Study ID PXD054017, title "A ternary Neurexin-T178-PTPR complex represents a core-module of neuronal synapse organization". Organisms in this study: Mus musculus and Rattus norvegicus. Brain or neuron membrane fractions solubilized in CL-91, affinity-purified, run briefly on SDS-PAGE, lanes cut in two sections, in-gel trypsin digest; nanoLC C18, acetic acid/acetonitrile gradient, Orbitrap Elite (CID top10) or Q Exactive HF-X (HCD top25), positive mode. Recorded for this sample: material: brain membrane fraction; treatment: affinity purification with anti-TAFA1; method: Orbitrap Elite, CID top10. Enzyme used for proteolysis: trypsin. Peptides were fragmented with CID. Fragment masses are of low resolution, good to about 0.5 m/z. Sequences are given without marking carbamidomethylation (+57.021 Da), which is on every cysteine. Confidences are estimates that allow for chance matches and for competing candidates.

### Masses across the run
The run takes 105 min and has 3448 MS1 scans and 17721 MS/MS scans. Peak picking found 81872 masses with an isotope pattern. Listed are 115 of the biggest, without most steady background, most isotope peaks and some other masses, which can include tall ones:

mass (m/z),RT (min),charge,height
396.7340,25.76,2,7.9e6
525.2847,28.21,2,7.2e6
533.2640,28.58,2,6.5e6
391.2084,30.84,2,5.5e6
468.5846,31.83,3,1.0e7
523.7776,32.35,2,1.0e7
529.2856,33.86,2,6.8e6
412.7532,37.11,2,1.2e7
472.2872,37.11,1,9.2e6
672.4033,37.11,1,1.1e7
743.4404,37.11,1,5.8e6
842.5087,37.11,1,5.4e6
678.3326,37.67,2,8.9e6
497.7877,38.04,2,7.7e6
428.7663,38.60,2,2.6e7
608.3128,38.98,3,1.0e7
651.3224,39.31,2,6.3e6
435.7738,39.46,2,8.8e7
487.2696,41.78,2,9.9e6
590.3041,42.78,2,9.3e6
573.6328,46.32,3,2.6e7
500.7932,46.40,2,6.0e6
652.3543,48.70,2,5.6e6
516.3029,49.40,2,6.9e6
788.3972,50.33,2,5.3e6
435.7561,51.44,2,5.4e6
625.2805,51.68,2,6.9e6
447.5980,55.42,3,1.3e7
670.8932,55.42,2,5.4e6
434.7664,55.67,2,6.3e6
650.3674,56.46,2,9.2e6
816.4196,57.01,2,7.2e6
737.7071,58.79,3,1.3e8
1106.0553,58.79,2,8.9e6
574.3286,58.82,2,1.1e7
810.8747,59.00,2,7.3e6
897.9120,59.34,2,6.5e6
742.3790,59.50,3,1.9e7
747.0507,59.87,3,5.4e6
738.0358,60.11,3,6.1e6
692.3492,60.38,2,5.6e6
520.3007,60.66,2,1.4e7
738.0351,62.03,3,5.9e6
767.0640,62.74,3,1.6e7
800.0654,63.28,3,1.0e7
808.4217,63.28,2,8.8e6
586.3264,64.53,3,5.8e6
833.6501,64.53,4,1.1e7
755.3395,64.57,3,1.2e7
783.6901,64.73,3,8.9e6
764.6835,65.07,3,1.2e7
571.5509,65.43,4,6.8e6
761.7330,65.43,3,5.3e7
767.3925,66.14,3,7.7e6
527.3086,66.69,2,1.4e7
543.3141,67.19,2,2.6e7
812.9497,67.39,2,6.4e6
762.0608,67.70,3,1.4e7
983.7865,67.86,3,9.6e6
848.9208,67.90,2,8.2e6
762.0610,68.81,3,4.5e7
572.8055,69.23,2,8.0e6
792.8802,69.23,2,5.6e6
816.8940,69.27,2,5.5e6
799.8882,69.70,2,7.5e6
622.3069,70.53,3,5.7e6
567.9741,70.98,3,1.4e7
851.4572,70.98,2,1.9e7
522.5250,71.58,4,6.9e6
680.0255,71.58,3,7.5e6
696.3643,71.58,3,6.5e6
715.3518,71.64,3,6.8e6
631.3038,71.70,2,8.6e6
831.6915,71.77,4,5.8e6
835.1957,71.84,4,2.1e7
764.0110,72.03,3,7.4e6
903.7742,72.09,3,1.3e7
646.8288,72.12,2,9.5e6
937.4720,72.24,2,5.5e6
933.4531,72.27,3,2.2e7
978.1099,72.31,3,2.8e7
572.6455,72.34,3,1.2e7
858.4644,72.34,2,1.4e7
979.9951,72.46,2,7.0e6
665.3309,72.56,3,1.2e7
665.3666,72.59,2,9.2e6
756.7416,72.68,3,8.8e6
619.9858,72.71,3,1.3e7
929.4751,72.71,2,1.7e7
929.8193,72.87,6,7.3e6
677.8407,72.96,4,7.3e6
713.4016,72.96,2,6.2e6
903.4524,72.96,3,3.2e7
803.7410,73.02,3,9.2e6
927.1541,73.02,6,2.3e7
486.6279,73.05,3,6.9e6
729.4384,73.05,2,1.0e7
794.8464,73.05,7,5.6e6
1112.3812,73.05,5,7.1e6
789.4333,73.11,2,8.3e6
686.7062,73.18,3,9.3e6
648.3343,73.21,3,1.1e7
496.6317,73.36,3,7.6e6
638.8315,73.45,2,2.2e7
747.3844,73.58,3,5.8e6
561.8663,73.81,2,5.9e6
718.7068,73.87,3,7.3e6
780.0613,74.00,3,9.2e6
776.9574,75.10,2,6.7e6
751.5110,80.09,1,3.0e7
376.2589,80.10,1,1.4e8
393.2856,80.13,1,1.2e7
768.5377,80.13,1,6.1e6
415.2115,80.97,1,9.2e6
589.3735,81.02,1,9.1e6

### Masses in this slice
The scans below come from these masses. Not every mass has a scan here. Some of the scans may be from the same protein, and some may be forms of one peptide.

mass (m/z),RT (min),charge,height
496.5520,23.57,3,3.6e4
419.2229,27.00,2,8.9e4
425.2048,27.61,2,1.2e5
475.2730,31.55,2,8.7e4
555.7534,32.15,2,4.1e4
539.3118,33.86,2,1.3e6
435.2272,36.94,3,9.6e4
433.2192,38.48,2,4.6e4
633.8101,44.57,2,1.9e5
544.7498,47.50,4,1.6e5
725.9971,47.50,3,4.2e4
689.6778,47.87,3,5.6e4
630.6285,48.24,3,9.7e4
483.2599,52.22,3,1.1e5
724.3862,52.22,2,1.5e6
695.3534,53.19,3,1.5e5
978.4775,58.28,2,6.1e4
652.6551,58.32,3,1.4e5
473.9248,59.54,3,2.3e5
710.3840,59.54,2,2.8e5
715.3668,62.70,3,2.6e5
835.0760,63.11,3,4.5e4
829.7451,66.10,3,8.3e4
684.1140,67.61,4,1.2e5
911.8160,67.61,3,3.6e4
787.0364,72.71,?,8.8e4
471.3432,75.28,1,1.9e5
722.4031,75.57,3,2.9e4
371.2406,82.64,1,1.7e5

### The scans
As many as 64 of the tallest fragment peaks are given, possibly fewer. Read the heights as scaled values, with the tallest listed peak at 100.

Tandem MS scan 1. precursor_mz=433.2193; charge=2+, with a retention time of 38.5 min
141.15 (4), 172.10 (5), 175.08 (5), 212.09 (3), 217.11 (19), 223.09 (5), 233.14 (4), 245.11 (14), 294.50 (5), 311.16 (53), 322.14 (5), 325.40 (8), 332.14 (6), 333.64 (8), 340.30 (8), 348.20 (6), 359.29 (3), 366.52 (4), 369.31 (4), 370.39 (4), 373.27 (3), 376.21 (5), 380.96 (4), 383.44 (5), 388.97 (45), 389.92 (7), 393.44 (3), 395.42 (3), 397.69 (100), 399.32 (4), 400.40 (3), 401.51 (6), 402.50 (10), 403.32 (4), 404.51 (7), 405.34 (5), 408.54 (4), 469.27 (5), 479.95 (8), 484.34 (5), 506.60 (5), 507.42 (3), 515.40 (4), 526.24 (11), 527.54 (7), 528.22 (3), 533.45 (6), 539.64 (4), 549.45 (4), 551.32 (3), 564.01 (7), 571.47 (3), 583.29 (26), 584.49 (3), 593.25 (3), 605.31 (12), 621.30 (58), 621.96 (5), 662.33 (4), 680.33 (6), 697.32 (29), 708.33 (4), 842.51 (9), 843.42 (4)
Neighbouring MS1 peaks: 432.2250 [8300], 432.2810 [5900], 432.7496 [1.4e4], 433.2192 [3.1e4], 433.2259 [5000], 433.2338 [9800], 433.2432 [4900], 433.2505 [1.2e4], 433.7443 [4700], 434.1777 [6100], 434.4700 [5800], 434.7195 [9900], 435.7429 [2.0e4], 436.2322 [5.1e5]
Peak labels:
mz,ion
175.08,y1 +R
469.27,y3 +FF
526.24,y4 +G
583.29,y5 +G
697.32,y6 +N
397.69,y7++ +P
680.33,y6-NH3
141.15,a2
584.49,y5 isotope
What it could be: {"APNGGFFR": "high"}

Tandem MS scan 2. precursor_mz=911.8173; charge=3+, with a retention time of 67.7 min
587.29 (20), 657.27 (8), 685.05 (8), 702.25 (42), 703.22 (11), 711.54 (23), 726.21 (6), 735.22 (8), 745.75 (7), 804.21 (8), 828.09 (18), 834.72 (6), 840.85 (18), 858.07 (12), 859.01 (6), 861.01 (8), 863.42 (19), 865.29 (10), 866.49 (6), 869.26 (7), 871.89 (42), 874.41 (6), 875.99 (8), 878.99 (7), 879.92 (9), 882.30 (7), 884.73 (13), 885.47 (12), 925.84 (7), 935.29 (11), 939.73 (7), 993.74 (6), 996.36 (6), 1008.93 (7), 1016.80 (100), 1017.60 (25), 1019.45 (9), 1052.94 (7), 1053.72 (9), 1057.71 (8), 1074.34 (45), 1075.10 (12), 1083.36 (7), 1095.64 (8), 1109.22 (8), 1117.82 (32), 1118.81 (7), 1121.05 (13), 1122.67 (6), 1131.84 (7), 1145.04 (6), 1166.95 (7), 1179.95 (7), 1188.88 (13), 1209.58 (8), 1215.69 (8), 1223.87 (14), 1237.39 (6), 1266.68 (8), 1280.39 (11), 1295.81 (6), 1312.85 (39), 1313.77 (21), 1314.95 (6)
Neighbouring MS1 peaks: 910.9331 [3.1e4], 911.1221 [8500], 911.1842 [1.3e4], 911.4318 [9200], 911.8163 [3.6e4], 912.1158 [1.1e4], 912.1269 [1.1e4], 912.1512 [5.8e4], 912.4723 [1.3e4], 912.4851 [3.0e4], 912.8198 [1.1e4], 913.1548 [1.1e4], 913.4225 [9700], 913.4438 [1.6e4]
Peak labels:
mz,ion
1019.45,y8
1215.69,y10 +PV
1312.85,y11 +P
735.22,y12++ +R
828.09,y14++ +SV
884.73,y15++ +L
935.29,y16++ +T
1016.80,y17++ +Y
1074.34,y18++ +D
1131.84,y19++ +D
1188.88,y20++ +N
1266.68,y21++ +R
587.29,b5
702.25,b6 +D
865.29,b7 +Y
711.54,b12++
858.07,b15++ +PPV
1117.82,b19++
1223.87,b21++ +VI
1280.39,b22++ +L
703.22,b6 isotope
1313.77,y11 isotope
What it could be: {"SNRNDDYTLSVRPPVYLNEVILR": "high"}

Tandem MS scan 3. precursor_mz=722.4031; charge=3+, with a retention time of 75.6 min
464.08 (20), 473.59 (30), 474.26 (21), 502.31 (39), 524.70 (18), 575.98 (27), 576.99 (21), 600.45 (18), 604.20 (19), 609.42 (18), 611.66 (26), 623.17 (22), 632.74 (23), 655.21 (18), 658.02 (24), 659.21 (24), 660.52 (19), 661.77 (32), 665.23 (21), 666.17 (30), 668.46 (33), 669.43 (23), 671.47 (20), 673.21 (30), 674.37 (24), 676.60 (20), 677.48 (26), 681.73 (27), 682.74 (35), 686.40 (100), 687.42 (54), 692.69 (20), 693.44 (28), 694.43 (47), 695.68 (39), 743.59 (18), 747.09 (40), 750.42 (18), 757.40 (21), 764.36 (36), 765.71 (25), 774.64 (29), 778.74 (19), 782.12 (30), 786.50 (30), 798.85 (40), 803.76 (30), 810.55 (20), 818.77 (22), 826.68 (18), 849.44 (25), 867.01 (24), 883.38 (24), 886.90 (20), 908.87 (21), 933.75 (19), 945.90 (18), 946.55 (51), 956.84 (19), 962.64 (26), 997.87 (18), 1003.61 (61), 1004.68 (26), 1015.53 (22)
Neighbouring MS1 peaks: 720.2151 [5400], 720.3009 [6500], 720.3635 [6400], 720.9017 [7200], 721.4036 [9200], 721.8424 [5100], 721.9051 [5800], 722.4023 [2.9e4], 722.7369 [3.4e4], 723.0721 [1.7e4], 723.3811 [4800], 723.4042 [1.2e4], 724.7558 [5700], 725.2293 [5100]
Peak labels:
mz,ion
502.31,y4
686.40,y6 +PS
849.44,y7 +Y
946.55,y8 +P
1003.61,y9 +G
575.98,y10++ +F
747.09,y13++ +TQL
803.76,y14++ +L
1015.53,b9
687.42,y6 isotope
1004.68,y9 isotope
What it could be: {"ELFGLLTQLFGPYPSLLEK": "high"}

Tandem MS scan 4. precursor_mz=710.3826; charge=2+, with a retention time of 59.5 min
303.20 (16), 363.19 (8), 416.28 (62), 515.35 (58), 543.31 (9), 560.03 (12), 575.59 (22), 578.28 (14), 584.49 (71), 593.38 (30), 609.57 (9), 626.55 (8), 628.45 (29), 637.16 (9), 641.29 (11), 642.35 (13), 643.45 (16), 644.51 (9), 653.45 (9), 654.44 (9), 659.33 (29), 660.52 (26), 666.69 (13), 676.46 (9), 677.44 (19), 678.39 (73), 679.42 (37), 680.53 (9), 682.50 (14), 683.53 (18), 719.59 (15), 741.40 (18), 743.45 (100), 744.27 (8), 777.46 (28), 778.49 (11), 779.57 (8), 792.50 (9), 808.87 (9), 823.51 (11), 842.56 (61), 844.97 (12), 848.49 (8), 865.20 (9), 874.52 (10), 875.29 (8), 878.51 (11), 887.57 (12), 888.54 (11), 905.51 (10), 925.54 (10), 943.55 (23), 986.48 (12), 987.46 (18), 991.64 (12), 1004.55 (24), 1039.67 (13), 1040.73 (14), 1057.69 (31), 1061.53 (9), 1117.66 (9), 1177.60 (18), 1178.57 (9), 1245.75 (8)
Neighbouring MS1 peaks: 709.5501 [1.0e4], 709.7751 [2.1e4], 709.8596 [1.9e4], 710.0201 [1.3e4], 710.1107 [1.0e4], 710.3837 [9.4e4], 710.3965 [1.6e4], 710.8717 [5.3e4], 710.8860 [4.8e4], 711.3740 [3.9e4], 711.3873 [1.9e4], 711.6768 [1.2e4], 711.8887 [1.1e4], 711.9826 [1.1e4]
Peak labels:
mz,ion
303.20,y2 +QR
416.28,y3 +I
515.35,y4 +V
628.45,y5 +L
743.45,y6 +D
842.56,y7 +V
943.55,y8 +T
1057.69,y9 +N
593.38,y10++ +Q
363.19,b3 +SFQ
578.28,b5 +NT
677.44,b6 +V
792.50,b7 +D
905.51,b8 +L
1004.55,b9 +V
1117.66,b10 +I
1245.75,b11 +Q
925.54,y8-H2O
584.49,y10-H2O++
659.33,b6-H2O
986.48,b9-H2O
987.46,b9-NH3
744.27,y6 isotope
What it could be: {"SFQNTVDLVIQR": "high"}

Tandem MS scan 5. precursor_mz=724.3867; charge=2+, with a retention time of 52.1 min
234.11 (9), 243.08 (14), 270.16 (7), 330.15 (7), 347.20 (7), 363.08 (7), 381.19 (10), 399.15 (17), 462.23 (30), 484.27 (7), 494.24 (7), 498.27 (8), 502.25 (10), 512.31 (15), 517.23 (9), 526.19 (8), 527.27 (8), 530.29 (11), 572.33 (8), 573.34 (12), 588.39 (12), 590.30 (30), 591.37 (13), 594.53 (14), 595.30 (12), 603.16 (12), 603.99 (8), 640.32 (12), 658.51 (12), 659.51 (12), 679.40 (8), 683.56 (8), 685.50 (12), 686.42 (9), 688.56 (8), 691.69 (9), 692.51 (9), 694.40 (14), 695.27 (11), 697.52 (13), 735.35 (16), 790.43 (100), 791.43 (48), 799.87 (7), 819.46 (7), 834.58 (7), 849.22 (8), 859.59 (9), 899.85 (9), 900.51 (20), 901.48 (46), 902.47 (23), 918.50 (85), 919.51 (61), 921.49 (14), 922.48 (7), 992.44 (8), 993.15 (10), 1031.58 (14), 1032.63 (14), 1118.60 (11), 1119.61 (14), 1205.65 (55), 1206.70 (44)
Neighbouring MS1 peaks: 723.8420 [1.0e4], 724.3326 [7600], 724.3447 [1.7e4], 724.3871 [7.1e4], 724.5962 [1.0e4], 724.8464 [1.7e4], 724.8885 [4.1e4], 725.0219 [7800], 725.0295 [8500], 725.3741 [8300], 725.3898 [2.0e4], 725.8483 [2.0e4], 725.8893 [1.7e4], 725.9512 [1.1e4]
Peak labels:
mz,ion
234.11,y2 +SK
347.20,y3 +L
462.23,y4 +D
590.30,y5 +Q
790.43,y7 +SL
918.50,y8 +Q
1031.58,y9 +I
1118.60,y10 +S
1205.65,y11 +S
243.08,b2 +IE
330.15,b3 +S
530.29,b5 +SI
572.33,y5-H2O
900.51,y8-H2O
901.48,y8-NH3
399.15,b4-H2O
512.31,b5-H2O
640.32,b6-H2O
502.25,a5
591.37,y5 isotope
791.43,y7 isotope
902.47,y8-NH3 isotope
919.51,y8 isotope
1206.70,y11 isotope
What it could be: {"IESSIQSLQDLSK": "high"}

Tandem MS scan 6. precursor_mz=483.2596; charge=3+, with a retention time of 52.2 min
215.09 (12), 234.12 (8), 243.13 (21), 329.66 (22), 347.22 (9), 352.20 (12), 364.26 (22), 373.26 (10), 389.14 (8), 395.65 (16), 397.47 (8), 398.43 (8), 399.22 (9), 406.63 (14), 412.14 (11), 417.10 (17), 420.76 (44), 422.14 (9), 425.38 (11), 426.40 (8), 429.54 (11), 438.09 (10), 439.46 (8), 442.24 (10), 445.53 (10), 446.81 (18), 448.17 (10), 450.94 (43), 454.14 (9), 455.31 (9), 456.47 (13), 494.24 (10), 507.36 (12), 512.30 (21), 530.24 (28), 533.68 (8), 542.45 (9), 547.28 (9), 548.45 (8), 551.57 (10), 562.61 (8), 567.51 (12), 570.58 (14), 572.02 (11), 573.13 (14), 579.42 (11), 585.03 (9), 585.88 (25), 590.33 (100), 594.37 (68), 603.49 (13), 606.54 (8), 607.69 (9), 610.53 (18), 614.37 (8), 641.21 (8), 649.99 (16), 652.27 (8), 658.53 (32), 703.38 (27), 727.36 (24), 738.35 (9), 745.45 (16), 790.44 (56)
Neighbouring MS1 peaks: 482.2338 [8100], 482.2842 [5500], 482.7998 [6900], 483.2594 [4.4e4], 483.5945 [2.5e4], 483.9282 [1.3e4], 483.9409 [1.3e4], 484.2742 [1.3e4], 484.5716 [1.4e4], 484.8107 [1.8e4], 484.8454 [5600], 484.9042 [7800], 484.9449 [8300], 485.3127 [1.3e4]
The same neutral mass as scan 5, in a different charge state and at about the same time. Shared peaks include that scan's b2, b5, y2, y3, y5 and y7.
Peak labels:
mz,ion
234.12,y2 +SK
347.22,y3 +L
590.33,y5 +QD
703.38,y6 +L
352.20,y6++
790.44,y7 +S
395.65,y7++
603.49,y11++
243.13,b2 +IE
530.24,b5 +SSI
329.66,b6++ +Q
745.45,b7 +S
373.26,b7++
450.94,y8-H2O++
594.37,y11-H2O++
399.22,b4-H2O
512.30,b5-H2O
420.76,b8-H2O++
What it could be: {"IESSIQSLQDLSK": "high"}

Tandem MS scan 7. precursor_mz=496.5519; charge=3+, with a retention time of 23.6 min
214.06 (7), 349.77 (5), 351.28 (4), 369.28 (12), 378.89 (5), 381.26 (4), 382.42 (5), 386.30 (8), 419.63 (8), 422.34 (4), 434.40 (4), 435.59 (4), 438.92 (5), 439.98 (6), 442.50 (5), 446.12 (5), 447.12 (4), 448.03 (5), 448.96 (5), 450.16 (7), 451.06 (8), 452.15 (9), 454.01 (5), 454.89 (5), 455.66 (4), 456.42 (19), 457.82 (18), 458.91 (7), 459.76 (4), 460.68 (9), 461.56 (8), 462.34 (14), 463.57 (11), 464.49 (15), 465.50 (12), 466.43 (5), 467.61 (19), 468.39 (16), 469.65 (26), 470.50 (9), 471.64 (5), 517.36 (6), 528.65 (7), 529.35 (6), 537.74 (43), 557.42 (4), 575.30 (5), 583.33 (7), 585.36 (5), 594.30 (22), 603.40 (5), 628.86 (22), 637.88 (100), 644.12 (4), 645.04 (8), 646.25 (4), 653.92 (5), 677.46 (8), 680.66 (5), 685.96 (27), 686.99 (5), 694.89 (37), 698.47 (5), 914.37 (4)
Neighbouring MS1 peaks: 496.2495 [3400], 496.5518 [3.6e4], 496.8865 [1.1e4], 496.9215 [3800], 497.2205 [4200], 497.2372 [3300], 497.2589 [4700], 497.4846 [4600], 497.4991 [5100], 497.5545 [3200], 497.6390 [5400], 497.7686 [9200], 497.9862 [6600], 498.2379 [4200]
Peak labels:
mz,ion
381.26,y3 +PHK
583.33,y5 +DS
349.77,y6++ +D
914.37,y8 +TD
457.82,y8++
537.74,y9++ +C
594.30,y10++ +L
637.88,y11++ +S
694.89,y12++ +N
214.06,b2 +VN
628.86,y11-H2O++
685.96,y12-H2O++
What it could be: {"VNSLCTDDDSPHK": "high"}

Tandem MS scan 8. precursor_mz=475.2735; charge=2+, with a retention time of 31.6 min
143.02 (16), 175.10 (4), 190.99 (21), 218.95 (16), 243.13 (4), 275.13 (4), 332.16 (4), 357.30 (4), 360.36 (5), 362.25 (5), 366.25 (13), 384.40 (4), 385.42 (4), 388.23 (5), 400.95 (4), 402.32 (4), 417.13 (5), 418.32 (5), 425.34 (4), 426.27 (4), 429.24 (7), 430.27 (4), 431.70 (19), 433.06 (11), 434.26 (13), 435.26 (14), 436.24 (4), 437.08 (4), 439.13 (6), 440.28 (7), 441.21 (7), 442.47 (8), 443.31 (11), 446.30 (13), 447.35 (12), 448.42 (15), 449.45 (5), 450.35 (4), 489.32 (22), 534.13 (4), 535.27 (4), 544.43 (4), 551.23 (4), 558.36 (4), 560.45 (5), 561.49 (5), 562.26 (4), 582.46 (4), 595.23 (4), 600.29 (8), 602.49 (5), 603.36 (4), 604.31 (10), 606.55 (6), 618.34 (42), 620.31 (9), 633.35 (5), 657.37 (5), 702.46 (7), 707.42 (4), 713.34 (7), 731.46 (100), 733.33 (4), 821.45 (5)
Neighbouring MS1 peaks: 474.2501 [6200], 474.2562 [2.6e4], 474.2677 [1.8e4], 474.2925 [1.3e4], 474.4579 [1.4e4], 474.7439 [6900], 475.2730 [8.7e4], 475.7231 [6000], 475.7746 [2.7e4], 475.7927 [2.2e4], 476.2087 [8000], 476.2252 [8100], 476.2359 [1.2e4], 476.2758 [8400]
Peak labels:
mz,ion
275.13,y2 +KK
388.23,y3 +I
489.32,y4 +T
618.34,y5 +E
731.46,y6 +L
366.25,y6++
431.70,y7++ +M
218.95,b2 +SM
332.16,b3 +L
600.29,y5-H2O
713.34,y6-H2O
443.31,b4-H2O
657.37,b6-H2O
190.99,a2
What it could be: {"SMLETIKK": "high"}

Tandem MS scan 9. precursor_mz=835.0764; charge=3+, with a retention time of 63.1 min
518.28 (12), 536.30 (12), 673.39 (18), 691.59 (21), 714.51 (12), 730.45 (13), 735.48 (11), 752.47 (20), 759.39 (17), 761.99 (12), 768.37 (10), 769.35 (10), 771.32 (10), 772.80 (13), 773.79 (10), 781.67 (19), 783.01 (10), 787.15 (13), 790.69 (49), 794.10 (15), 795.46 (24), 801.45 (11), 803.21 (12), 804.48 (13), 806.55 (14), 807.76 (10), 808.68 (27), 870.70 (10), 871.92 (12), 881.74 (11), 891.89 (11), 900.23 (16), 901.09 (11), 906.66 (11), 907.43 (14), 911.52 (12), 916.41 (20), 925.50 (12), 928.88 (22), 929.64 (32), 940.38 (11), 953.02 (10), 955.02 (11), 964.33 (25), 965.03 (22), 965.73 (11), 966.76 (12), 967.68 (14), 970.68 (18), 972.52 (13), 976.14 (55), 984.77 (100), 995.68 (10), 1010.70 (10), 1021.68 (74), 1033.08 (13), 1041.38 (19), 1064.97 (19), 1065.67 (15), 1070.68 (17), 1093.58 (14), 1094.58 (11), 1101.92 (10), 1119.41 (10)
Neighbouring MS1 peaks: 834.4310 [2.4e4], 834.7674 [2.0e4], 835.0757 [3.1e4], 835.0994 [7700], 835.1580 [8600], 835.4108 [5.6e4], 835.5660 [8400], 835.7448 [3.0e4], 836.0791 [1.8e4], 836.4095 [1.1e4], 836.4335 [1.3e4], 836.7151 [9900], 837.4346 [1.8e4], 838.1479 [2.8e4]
Peak labels:
mz,ion
673.39,y6
1070.68,y10
691.59,y13++ +PTL
790.69,y15++ +PT
984.77,y18++ +PYQ
1041.38,y19++ +I
536.30,b5
1021.68,b9
518.28,b5-H2O
What it could be: {"TM(+15.99)SSIPYQPTPTLGLNLGNDPDR": "fairly high"}

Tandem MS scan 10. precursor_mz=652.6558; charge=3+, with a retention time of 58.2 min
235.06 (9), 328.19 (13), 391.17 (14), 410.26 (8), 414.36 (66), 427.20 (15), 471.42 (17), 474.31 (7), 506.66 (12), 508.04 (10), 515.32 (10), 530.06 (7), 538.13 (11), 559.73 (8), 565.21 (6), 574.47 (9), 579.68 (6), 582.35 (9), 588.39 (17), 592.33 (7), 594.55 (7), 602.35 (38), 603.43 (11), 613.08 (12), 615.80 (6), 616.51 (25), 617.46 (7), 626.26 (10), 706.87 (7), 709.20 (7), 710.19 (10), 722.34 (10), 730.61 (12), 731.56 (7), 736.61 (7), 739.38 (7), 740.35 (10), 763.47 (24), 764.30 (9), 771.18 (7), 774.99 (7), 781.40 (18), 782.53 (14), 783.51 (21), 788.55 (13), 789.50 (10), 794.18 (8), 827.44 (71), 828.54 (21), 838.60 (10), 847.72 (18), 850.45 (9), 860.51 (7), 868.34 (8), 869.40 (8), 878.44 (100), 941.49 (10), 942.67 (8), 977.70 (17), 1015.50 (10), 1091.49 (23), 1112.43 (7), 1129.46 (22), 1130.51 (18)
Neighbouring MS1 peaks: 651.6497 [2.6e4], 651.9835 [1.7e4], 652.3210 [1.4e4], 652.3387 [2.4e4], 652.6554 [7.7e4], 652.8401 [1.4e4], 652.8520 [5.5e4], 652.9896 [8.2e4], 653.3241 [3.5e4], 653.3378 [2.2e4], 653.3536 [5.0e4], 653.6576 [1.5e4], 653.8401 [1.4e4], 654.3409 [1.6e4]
Peak labels:
mz,ion
474.31,y4
602.35,y6 +GA
827.44,y8 +PQ
414.36,y8++
941.49,y9 +N
471.42,y9++
588.39,y11++ +SF
783.51,y14++ +FDQ
847.72,y15++ +Q
391.17,b3 +VYQ
538.13,b4 +F
781.40,b6 +DQ
868.34,b7 +S
1015.50,b8 +F
1129.46,b9 +N
565.21,b9++
850.45,b7-H2O
1112.43,b9-NH3
235.06,a2
603.43,y6 isotope
828.54,y8 isotope
942.67,y9 isotope
1130.51,b9 isotope
What it could be: {"VYQFDQSFNPQGAVEVK": "high"}

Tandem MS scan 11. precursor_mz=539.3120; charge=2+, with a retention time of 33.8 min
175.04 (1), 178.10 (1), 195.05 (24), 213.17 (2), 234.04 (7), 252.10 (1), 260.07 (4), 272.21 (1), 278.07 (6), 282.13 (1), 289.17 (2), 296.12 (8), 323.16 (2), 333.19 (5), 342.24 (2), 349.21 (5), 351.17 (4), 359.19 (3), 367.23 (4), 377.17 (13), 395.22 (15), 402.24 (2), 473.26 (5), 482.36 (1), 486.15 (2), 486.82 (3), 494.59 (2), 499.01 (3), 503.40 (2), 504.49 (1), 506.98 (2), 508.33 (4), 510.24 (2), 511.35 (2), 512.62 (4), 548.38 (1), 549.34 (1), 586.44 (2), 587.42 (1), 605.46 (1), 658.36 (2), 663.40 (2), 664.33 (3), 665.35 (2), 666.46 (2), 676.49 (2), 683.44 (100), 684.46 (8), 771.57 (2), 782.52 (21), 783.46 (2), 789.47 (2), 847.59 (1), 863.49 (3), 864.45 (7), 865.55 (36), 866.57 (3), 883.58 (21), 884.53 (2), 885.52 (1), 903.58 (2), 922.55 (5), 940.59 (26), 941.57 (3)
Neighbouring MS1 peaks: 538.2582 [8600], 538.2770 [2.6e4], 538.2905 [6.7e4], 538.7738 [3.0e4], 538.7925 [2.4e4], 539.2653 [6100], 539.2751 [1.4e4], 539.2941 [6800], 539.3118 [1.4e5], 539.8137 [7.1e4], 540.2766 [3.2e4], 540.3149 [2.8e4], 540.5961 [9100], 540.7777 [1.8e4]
Peak labels:
mz,ion
473.26,y4
586.44,y5 +I
683.44,y6 +P
342.24,y6++
782.52,y7 +V
883.58,y8 +T
940.59,y9 +G
195.05,b2 +HG
296.12,b3 +T
395.22,b4 +V
903.58,b9
666.46,y6-NH3
865.55,y8-H2O
922.55,y9-H2O
278.07,b3-H2O
377.17,b4-H2O
367.23,a4
684.46,y6 isotope
783.46,y7 isotope
884.53,y8 isotope
941.57,y9 isotope
What it could be: {"HGTVPIAINR": "high"}

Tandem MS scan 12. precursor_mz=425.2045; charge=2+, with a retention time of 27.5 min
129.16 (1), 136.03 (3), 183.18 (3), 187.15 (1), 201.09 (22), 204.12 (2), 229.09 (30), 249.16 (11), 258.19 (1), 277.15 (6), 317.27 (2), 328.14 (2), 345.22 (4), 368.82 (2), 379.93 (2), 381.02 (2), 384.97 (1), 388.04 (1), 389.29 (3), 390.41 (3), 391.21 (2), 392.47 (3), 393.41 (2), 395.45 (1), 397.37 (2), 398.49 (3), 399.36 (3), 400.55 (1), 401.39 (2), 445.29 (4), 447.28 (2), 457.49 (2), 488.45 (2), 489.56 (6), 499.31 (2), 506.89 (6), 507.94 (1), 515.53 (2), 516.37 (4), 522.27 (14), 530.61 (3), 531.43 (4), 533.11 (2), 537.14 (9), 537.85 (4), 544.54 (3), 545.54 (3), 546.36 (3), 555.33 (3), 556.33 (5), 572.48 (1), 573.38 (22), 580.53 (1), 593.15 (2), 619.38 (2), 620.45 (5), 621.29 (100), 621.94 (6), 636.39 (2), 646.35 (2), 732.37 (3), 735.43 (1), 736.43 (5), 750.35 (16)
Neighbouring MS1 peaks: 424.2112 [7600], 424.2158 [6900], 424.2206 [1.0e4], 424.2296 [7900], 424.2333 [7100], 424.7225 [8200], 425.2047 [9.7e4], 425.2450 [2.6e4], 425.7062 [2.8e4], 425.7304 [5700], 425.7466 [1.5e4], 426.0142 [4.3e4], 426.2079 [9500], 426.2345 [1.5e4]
Peak labels: no assignments
What it could be: none found

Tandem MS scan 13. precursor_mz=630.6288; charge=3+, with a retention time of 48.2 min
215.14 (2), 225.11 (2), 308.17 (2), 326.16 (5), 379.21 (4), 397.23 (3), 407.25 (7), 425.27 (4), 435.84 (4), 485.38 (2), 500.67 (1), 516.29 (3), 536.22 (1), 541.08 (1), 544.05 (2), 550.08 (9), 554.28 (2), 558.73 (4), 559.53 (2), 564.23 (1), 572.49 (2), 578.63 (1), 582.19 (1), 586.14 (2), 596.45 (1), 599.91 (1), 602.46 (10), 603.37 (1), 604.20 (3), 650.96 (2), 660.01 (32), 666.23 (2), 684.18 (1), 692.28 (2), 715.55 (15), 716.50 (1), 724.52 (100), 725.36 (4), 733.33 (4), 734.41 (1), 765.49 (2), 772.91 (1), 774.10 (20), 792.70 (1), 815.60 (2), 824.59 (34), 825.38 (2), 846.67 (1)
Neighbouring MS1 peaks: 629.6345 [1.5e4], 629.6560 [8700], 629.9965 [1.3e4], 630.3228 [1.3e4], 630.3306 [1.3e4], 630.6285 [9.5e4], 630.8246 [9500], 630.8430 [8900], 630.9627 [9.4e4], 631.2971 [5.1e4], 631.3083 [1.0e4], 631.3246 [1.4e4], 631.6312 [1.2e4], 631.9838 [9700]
Peak labels:
mz,ion
733.33,y6
435.84,y7++ +H
485.38,y8++ +V
558.73,y9++ +F
602.46,y10++ +S
660.01,y11++ +D
724.52,y12++ +E
774.10,y13++ +V
516.29,y13+++
824.59,y14++ +T
715.55,y12-H2O++
326.16,b3-H2O
425.27,b4-H2O
554.28,b5-H2O
550.08,y14+++ or y9-H2O++
734.41,y6 isotope
What it could be: {"EITVEDSFVHPANEM(+15.99)R": "high"}

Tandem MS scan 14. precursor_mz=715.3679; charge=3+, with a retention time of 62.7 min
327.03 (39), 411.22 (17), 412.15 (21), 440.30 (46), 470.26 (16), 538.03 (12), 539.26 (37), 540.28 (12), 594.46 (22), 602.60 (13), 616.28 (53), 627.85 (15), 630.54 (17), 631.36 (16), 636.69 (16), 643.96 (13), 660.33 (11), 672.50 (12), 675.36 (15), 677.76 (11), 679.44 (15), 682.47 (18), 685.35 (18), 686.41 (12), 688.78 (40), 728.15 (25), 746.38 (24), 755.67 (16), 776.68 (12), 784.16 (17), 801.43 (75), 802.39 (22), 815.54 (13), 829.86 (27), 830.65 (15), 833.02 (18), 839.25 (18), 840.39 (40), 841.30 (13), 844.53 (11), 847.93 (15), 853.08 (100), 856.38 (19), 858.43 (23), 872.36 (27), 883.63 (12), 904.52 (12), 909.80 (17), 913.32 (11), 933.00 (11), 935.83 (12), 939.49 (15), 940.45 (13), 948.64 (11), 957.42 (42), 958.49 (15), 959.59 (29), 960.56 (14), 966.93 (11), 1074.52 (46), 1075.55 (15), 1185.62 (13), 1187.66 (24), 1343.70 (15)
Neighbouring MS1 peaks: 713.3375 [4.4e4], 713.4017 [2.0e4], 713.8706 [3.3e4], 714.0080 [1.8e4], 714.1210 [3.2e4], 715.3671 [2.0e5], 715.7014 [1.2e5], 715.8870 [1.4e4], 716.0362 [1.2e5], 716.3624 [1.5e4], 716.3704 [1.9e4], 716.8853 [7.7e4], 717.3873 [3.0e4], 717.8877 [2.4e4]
Peak labels:
mz,ion
411.22,y3 +HVR
539.26,y4 +Q
801.43,y6 +VY
872.36,y7 +A
959.59,y8 +S
1074.52,y9 +D
538.03,y9++
1187.66,y10 +L
594.46,y10++
643.96,y11++ +V
853.08,y15++
909.80,y16++ +I
966.93,y17++ +D
327.03,b3 +QT(-18.01)D
440.30,b4 +I
858.43,b8
957.42,b9 +V
1185.62,b11 +LD
1343.70,b13 +SA
672.50,b13++
840.39,b8-H2O
939.49,b9-H2O
470.26,b9-H2O++
627.85,b12-H2O++
685.35,y5-NH3 or y12-H2O++
540.28,y4 isotope
802.39,y6 isotope
841.30,b8-H2O isotope
958.49,b9 isotope
960.56,y8 isotope
1075.55,y9 isotope
What it could be: {"QT(-18.01)DIPYGTVLDSAVYQHVR": "medium", "QTD(-18.01)IPYGTVLDSAVYQHVR": "very low"}
Too few site-determining ions to place the modification firmly.

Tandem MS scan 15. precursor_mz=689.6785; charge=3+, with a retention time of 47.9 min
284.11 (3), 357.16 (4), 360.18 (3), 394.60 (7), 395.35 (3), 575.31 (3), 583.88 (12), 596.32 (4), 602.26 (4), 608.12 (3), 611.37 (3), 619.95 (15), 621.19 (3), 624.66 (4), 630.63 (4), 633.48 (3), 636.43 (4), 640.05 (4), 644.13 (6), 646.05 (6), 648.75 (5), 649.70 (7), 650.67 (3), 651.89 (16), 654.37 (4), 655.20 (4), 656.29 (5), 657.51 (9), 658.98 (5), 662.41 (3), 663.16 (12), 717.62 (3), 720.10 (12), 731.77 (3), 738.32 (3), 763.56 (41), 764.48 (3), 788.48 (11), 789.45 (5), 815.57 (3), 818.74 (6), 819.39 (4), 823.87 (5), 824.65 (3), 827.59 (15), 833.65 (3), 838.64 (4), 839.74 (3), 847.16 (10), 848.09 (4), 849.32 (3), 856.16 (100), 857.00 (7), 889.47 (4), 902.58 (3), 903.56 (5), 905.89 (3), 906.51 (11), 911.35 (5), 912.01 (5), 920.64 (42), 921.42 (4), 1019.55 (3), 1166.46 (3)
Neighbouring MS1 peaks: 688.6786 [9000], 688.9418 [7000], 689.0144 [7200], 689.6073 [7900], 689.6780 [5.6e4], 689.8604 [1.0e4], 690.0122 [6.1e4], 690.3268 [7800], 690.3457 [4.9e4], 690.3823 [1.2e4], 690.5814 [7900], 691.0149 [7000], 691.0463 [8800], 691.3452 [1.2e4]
Peak labels:
mz,ion
788.48,y6
903.56,y7 +D
619.95,y10++ +SM(+15.99)T
720.10,y12++ +SI
763.56,y13++ +S
827.59,y14++ +Q
856.16,y15++ +G
920.64,y16++ +E
651.89,y17+++ +L
357.16,b4
847.16,y15-H2O++
789.45,y6 isotope
What it could be: {"GGLEGQSSISM(+15.99)TDPQFLKR": "fairly high"}

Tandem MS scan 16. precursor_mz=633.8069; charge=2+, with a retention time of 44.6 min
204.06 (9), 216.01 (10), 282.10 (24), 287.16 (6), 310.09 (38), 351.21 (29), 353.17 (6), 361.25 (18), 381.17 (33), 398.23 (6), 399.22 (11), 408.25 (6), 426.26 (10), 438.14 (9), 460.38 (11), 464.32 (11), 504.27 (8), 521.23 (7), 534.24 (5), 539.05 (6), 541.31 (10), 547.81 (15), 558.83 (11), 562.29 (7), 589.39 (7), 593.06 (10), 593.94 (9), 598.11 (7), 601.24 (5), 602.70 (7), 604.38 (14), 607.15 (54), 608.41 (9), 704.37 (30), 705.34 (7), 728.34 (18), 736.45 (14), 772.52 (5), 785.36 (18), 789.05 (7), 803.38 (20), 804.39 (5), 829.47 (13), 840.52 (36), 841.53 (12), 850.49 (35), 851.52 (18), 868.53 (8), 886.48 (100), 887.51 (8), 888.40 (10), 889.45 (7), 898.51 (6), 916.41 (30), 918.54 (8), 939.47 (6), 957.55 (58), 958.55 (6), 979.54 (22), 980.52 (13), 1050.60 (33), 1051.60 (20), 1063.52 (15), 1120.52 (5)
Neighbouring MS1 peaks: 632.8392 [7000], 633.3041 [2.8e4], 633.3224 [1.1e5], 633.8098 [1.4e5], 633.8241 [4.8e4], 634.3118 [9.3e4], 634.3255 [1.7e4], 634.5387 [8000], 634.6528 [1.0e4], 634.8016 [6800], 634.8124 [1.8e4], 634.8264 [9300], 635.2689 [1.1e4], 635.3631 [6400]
Peak labels:
mz,ion
204.06,y2 +GK
351.21,y3 +F
464.32,y4 +I
728.34,y6 +TY
829.47,y7 +T
886.48,y8 +G
957.55,y9 +A
547.81,y10++ +H
310.09,b3 +(+27.99)-SGH
381.17,b4 +A
438.14,b5 +G
803.38,b8 +TTY
916.41,b9 +I
1063.52,b10 +F
1120.52,b11 +G
939.47,y9-H2O
521.23,b6-H2O
785.36,b8-H2O
898.51,b9-H2O
282.10,a3
353.17,a4
888.40,a9
804.39,b8 isotope
887.51,y8 isotope
958.55,y9 isotope
What it could be: {"(+27.99)-SGHAGTTYIFGK": "fairly high"}

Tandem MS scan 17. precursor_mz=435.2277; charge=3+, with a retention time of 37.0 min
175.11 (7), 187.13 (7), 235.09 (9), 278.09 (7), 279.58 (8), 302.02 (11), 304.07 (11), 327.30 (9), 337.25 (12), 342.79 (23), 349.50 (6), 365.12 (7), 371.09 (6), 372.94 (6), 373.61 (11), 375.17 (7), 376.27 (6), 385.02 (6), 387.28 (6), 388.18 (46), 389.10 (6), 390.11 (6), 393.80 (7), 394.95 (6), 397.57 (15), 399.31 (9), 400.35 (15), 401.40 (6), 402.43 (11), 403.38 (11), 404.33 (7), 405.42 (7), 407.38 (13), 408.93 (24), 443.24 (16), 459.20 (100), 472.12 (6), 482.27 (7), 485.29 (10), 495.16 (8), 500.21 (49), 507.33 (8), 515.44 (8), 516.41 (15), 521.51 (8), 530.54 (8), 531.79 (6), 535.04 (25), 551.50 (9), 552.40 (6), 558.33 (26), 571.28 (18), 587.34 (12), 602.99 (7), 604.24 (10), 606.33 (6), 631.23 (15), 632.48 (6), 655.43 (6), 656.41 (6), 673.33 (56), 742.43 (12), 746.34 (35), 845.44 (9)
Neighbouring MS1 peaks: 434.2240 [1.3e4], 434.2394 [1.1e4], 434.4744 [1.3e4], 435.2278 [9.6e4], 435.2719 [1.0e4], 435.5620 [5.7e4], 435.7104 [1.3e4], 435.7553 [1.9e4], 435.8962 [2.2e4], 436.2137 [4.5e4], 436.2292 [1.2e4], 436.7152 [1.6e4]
Peak labels:
mz,ion
388.18,y3 +LQK
459.20,y4 +A
558.33,y5 +V
673.33,y6 +D
337.25,y6++
495.16,y9++ +QGM
602.99,y11++ +SQ
187.13,b2 +VS
443.24,b4 +QQ
500.21,b5 +G
631.23,b6 +M
746.34,b7 +D
373.61,b7++
845.44,b8 +V
482.27,b5-H2O
389.10,y3 isotope
What it could be: {"VSQQGMDVALQK": "high"}

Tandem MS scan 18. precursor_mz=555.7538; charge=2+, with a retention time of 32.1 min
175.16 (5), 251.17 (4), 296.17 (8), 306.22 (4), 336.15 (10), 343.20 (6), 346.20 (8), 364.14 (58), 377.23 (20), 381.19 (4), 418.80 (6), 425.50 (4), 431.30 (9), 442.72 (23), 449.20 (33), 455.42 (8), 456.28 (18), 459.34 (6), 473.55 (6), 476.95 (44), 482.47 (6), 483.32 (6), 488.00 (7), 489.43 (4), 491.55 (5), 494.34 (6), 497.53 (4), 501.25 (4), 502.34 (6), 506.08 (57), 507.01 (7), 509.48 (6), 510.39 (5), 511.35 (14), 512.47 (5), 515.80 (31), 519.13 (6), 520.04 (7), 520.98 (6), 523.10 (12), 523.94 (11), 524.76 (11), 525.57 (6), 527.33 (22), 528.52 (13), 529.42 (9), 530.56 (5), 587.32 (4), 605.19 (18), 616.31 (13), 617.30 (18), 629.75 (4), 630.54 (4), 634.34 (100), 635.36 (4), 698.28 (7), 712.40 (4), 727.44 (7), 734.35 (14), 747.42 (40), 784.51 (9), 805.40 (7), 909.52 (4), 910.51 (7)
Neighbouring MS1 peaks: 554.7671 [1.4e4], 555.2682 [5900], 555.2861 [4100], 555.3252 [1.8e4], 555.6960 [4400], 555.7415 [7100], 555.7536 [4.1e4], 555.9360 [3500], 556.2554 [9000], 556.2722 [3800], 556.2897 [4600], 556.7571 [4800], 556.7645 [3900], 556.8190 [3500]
Peak labels:
mz,ion
175.16,y1 +R
306.22,y2 +M
377.23,y3 +A
506.08,y4 +E
634.34,y5 +Q
747.42,y6 +I
442.72,y7++ +H
364.14,b3 +(-17.03)-QDH
605.19,b5 +IQ
734.35,b6 +E
805.40,b7 +A
616.31,y5-H2O
617.30,y5-NH3
346.20,b3-H2O
587.32,b5-H2O
336.15,a3
507.01,y4 isotope
635.36,y5 isotope
What it could be: {"(-17.03)-QDHIQEAMR": "high"}

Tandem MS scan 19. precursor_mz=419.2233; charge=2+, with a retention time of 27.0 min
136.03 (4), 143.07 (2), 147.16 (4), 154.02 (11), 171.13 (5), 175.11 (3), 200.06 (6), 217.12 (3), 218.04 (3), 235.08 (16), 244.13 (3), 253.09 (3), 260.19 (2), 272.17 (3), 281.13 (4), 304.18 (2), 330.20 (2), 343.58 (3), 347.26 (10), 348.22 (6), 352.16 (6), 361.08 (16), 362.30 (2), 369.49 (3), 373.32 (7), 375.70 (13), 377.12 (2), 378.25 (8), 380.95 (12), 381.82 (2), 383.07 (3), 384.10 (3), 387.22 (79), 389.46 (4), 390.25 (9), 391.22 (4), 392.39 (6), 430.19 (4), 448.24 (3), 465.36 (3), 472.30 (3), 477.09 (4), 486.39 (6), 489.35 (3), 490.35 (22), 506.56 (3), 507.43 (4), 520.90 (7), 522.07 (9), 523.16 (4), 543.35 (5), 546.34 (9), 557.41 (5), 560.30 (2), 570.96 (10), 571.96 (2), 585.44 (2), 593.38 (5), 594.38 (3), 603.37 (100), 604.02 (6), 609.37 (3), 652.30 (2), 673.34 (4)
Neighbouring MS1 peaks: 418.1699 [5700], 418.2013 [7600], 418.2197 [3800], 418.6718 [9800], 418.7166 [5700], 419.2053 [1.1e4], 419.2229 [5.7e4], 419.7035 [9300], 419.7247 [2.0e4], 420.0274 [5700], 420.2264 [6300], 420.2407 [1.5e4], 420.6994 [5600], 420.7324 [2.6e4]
Peak labels:
mz,ion
147.16,y1 +K
260.19,y2 +I
361.08,y3 +T
490.35,y4 +E
603.37,y5 +L
375.70,y6++ +M(+15.99)
235.08,b2 +SM(+15.99)
472.30,y4-H2O
217.12,b2-H2O
330.20,b3-H2O
560.30,b5-H2O
673.34,b6-H2O
What it could be: {"SM(+15.99)LETIK": "high"}

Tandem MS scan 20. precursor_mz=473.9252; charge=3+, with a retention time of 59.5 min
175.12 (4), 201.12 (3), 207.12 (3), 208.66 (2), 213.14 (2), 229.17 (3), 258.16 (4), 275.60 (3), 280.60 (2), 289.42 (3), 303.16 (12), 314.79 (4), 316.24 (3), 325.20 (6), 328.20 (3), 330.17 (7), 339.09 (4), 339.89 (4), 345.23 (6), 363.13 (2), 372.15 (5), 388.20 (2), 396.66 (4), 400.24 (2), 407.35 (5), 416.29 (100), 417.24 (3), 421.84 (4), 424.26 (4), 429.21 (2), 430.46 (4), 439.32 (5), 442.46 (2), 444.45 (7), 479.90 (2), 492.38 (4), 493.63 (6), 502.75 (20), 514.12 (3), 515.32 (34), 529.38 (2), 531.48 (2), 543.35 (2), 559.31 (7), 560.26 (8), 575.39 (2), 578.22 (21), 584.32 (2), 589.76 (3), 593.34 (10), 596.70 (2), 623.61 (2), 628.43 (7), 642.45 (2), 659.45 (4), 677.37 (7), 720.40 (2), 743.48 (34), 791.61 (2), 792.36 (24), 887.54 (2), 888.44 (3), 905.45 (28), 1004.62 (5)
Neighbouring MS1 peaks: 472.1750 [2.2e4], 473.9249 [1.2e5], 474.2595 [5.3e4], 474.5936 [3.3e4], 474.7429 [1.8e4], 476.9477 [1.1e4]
The same neutral mass as scan 4, in a different charge state and at about the same time. Recurring here: that scan's b8, b9, y2, y3, y4, y5, y6 and y10++.
Peak labels:
mz,ion
175.12,y1 +R
303.16,y2 +Q
416.29,y3 +I
515.32,y4 +V
628.43,y5 +L
743.48,y6 +D
421.84,y7++ +V
529.38,y9++ +NT
593.34,y10++ +Q
363.13,b3 +SFQ
578.22,b5 +NT
677.37,b6 +V
792.36,b7 +D
396.66,b7++
905.45,b8 +L
1004.62,b9 +V
502.75,b9++
559.31,b10++ +I
560.26,b5-H2O
207.12,a2
417.24,y3 isotope
What it could be: {"SFQNTVDLVIQR": "high"}

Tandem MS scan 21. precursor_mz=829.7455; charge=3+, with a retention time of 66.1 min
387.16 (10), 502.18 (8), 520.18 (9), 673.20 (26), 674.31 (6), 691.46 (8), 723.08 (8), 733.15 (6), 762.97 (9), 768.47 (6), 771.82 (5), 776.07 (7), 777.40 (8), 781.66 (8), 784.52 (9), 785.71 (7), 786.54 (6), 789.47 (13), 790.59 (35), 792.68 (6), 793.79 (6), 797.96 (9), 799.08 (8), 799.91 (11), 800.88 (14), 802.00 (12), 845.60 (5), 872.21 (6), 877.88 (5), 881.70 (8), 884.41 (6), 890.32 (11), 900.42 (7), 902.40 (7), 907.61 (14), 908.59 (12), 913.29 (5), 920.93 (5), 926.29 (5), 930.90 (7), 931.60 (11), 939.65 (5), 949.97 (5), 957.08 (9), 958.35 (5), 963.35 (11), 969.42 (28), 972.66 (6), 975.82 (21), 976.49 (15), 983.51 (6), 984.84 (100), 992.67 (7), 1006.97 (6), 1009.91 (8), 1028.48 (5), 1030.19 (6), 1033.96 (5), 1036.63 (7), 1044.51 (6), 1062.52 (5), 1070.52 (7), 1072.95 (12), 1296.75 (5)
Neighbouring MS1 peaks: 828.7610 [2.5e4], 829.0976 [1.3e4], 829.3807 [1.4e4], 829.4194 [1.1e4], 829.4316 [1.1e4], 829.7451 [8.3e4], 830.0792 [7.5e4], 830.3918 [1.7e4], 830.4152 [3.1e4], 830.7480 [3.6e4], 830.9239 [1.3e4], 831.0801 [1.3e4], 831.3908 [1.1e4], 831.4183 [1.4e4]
Against scan 9, this peptide measures about 15.99 Da lighter. The peaks in common include that scan's y6, y10, y13++, y15++ and y18++. Moved by the same mass: that scan's b5 to 520.18.
Peak labels:
mz,ion
387.16,y3 +PDR
673.20,y6 +GND
900.42,y8 +NL
1070.52,y10 +GL
691.46,y13++ +PTL
790.59,y15++ +PT
984.84,y18++ +PYQ
520.18,b5
890.32,b8-H2O
674.31,y6 isotope
What it could be: {"TMSSIPYQPTPTLGLNLGNDPDR": "fairly high"}

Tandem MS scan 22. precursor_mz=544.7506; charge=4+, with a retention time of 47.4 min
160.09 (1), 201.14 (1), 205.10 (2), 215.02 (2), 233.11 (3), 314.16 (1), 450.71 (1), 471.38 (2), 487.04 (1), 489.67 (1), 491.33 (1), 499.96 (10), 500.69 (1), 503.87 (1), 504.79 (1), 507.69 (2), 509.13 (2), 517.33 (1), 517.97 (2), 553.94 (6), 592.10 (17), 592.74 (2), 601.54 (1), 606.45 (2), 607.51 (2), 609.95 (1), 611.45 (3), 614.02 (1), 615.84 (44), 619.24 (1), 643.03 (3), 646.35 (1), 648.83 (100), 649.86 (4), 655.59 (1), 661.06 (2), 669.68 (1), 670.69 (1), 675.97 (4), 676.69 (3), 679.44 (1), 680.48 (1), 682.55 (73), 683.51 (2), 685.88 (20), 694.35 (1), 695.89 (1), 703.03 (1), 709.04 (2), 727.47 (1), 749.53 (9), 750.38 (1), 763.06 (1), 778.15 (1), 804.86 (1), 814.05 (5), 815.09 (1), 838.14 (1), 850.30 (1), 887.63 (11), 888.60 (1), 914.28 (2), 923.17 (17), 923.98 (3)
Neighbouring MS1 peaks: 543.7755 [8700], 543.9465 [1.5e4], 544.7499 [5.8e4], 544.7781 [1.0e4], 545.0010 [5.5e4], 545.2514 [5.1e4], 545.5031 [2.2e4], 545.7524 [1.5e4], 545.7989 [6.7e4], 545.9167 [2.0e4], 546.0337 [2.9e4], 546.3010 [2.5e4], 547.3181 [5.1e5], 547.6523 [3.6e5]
Peak labels:
mz,ion
606.45,y6
553.94,y10++
611.45,y11++ +D
675.97,y12++ +E
749.53,y13++ +F
499.96,y13+++
814.05,y14++ +E
887.63,y15++ +F
592.10,y15+++
923.17,y16++ +A
615.84,y16+++
648.83,y17+++ +V
682.55,y18+++ +T
233.11,b2 +MT
What it could be: {"MTVAFEFEDKKEDDESAGK": "high"}

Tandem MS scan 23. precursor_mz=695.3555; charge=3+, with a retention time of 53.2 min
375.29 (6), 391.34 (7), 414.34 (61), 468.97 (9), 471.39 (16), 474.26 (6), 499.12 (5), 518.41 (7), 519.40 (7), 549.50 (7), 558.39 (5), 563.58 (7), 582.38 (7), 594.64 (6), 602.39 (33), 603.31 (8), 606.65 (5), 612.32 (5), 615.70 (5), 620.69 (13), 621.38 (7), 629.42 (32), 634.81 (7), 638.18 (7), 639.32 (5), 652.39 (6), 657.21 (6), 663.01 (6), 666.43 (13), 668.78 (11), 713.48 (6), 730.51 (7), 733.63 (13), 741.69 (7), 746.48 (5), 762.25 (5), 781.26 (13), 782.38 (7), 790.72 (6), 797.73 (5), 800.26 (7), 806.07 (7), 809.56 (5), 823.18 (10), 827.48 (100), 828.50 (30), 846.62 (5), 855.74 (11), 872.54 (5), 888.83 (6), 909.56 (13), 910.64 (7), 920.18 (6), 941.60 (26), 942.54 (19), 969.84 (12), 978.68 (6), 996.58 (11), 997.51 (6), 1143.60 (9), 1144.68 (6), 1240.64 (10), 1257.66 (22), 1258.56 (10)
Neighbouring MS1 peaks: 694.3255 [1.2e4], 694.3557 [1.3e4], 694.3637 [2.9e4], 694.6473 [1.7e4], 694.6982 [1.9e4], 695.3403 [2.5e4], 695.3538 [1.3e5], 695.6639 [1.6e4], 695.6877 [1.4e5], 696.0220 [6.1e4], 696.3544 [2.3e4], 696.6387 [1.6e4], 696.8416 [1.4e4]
Against scan 10, this peptide measures about 128.10 Da heavier. Shared peaks include scan 10's y4, y6, y8, y8++, y9 and y9++. Shifted by that mass: that scan's b4 to 666.43 (b5 here), b6 to 909.56 (b7 here), b7 to 996.58 (b8 here), b8 to 1143.60 (b9 here), b9 to 1257.66 (b10 here).
Peak labels:
mz,ion
375.29,y3 +EVK
474.26,y4 +V
602.39,y6 +GA
730.51,y7 +Q
827.48,y8 +P
414.34,y8++
941.60,y9 +N
471.39,y9++
652.39,y12++ +QSF
978.68,y17++
666.43,b5
909.56,b7 +DQ
996.58,b8 +S
1143.60,b9 +F
1257.66,b10 +N
629.42,b10++
806.07,b14++
855.74,b15++ +V
713.48,y7-NH3
809.56,y8-H2O
1240.64,b10-NH3
969.84,b17++ or y17-H2O++
603.31,y6 isotope
828.50,y8 isotope
910.64,b7 isotope
942.54,y9 isotope
997.51,b8 isotope
1144.68,b9 isotope
1258.56,b10 isotope
What it could be: {"KVYQFDQSFNPQGAVEVK": "high"}

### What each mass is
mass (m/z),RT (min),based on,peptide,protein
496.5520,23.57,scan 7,VNSLCTDDDSPHK,Grid2
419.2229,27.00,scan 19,SM(+15.99)LETIK,Grid2
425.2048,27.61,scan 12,unknown,-
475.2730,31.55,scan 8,SMLETIKK,Grid2
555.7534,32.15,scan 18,(-17.03)-QDHIQEAMR,Dock3
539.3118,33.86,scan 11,HGTVPIAINR,"RCG47633, isoform CRA_c (A6HZH7)"
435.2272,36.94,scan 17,VSQQGMDVALQK,Grid2
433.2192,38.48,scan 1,APNGGFFR,Grid2
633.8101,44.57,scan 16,(+27.99)-SGHAGTTYIFGK,"RCG47633, isoform CRA_c (A6HZH7)"
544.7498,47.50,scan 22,MTVAFEFEDKKEDDESAGK,Lrrc7
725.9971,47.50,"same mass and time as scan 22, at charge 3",MTVAFEFEDKKEDDESAGK,Lrrc7
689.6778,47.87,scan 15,GGLEGQSSISM(+15.99)TDPQFLKR,Lrrc7
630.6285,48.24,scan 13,EITVEDSFVHPANEM(+15.99)R,Lrrc7
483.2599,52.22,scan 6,IESSIQSLQDLSK,Grid2
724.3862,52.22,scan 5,IESSIQSLQDLSK,Grid2
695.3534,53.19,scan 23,KVYQFDQSFNPQGAVEVK,Lrrc7
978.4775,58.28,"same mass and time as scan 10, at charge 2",VYQFDQSFNPQGAVEVK,Lrrc7
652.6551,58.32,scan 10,VYQFDQSFNPQGAVEVK,Lrrc7
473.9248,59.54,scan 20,SFQNTVDLVIQR,Lrrc7
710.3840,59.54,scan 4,SFQNTVDLVIQR,Lrrc7
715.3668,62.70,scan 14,QT(-18.01)DIPYGTVLDSAVYQHVR (site uncertain),Grid2
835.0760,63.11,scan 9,TM(+15.99)SSIPYQPTPTLGLNLGNDPDR,Grid2
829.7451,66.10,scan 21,TMSSIPYQPTPTLGLNLGNDPDR,Grid2
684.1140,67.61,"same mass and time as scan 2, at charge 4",SNRNDDYTLSVRPPVYLNEVILR,Grid2
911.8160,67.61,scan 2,SNRNDDYTLSVRPPVYLNEVILR,Grid2
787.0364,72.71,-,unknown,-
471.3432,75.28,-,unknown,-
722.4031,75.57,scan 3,ELFGLLTQLFGPYPSLLEK,Dock3
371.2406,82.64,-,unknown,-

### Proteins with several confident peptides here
- Scans 1, 2, 5, 6, 7, 8, 9, 14, 17, 19 and 21: 9 peptides of Glutamate receptor ionotropic, delta-2 (Grid2, Q61625). These scans cover residues 136-158, 188-199, 368-375, 661-692, 881-893, 969-976 and 981-1003 of its 1007 residues.
- Scans 3 and 18: 2 peptides of Dedicator of cytokinesis protein 3 (Dock3, Q8CIQ7). These scans cover residues 719-727 and 1155-1173 of its 2027 residues.
- Scans 4, 10, 13, 15, 20, 22 and 23: 6 peptides of Leucine-rich repeat-containing protein 7 (Lrrc7, Q80TE7). These scans cover residues 457-475, 623-638, 1026-1043, 1150-1168 and 1475-1486 of its 1490 residues.
- Scans 11 and 16: 2 peptides of RCG47633, isoform CRA_c (rCG_47633, A6HZH7, Rattus norvegicus). These scans cover residues 1116-1125 and 1132-1143 of its 1437 residues.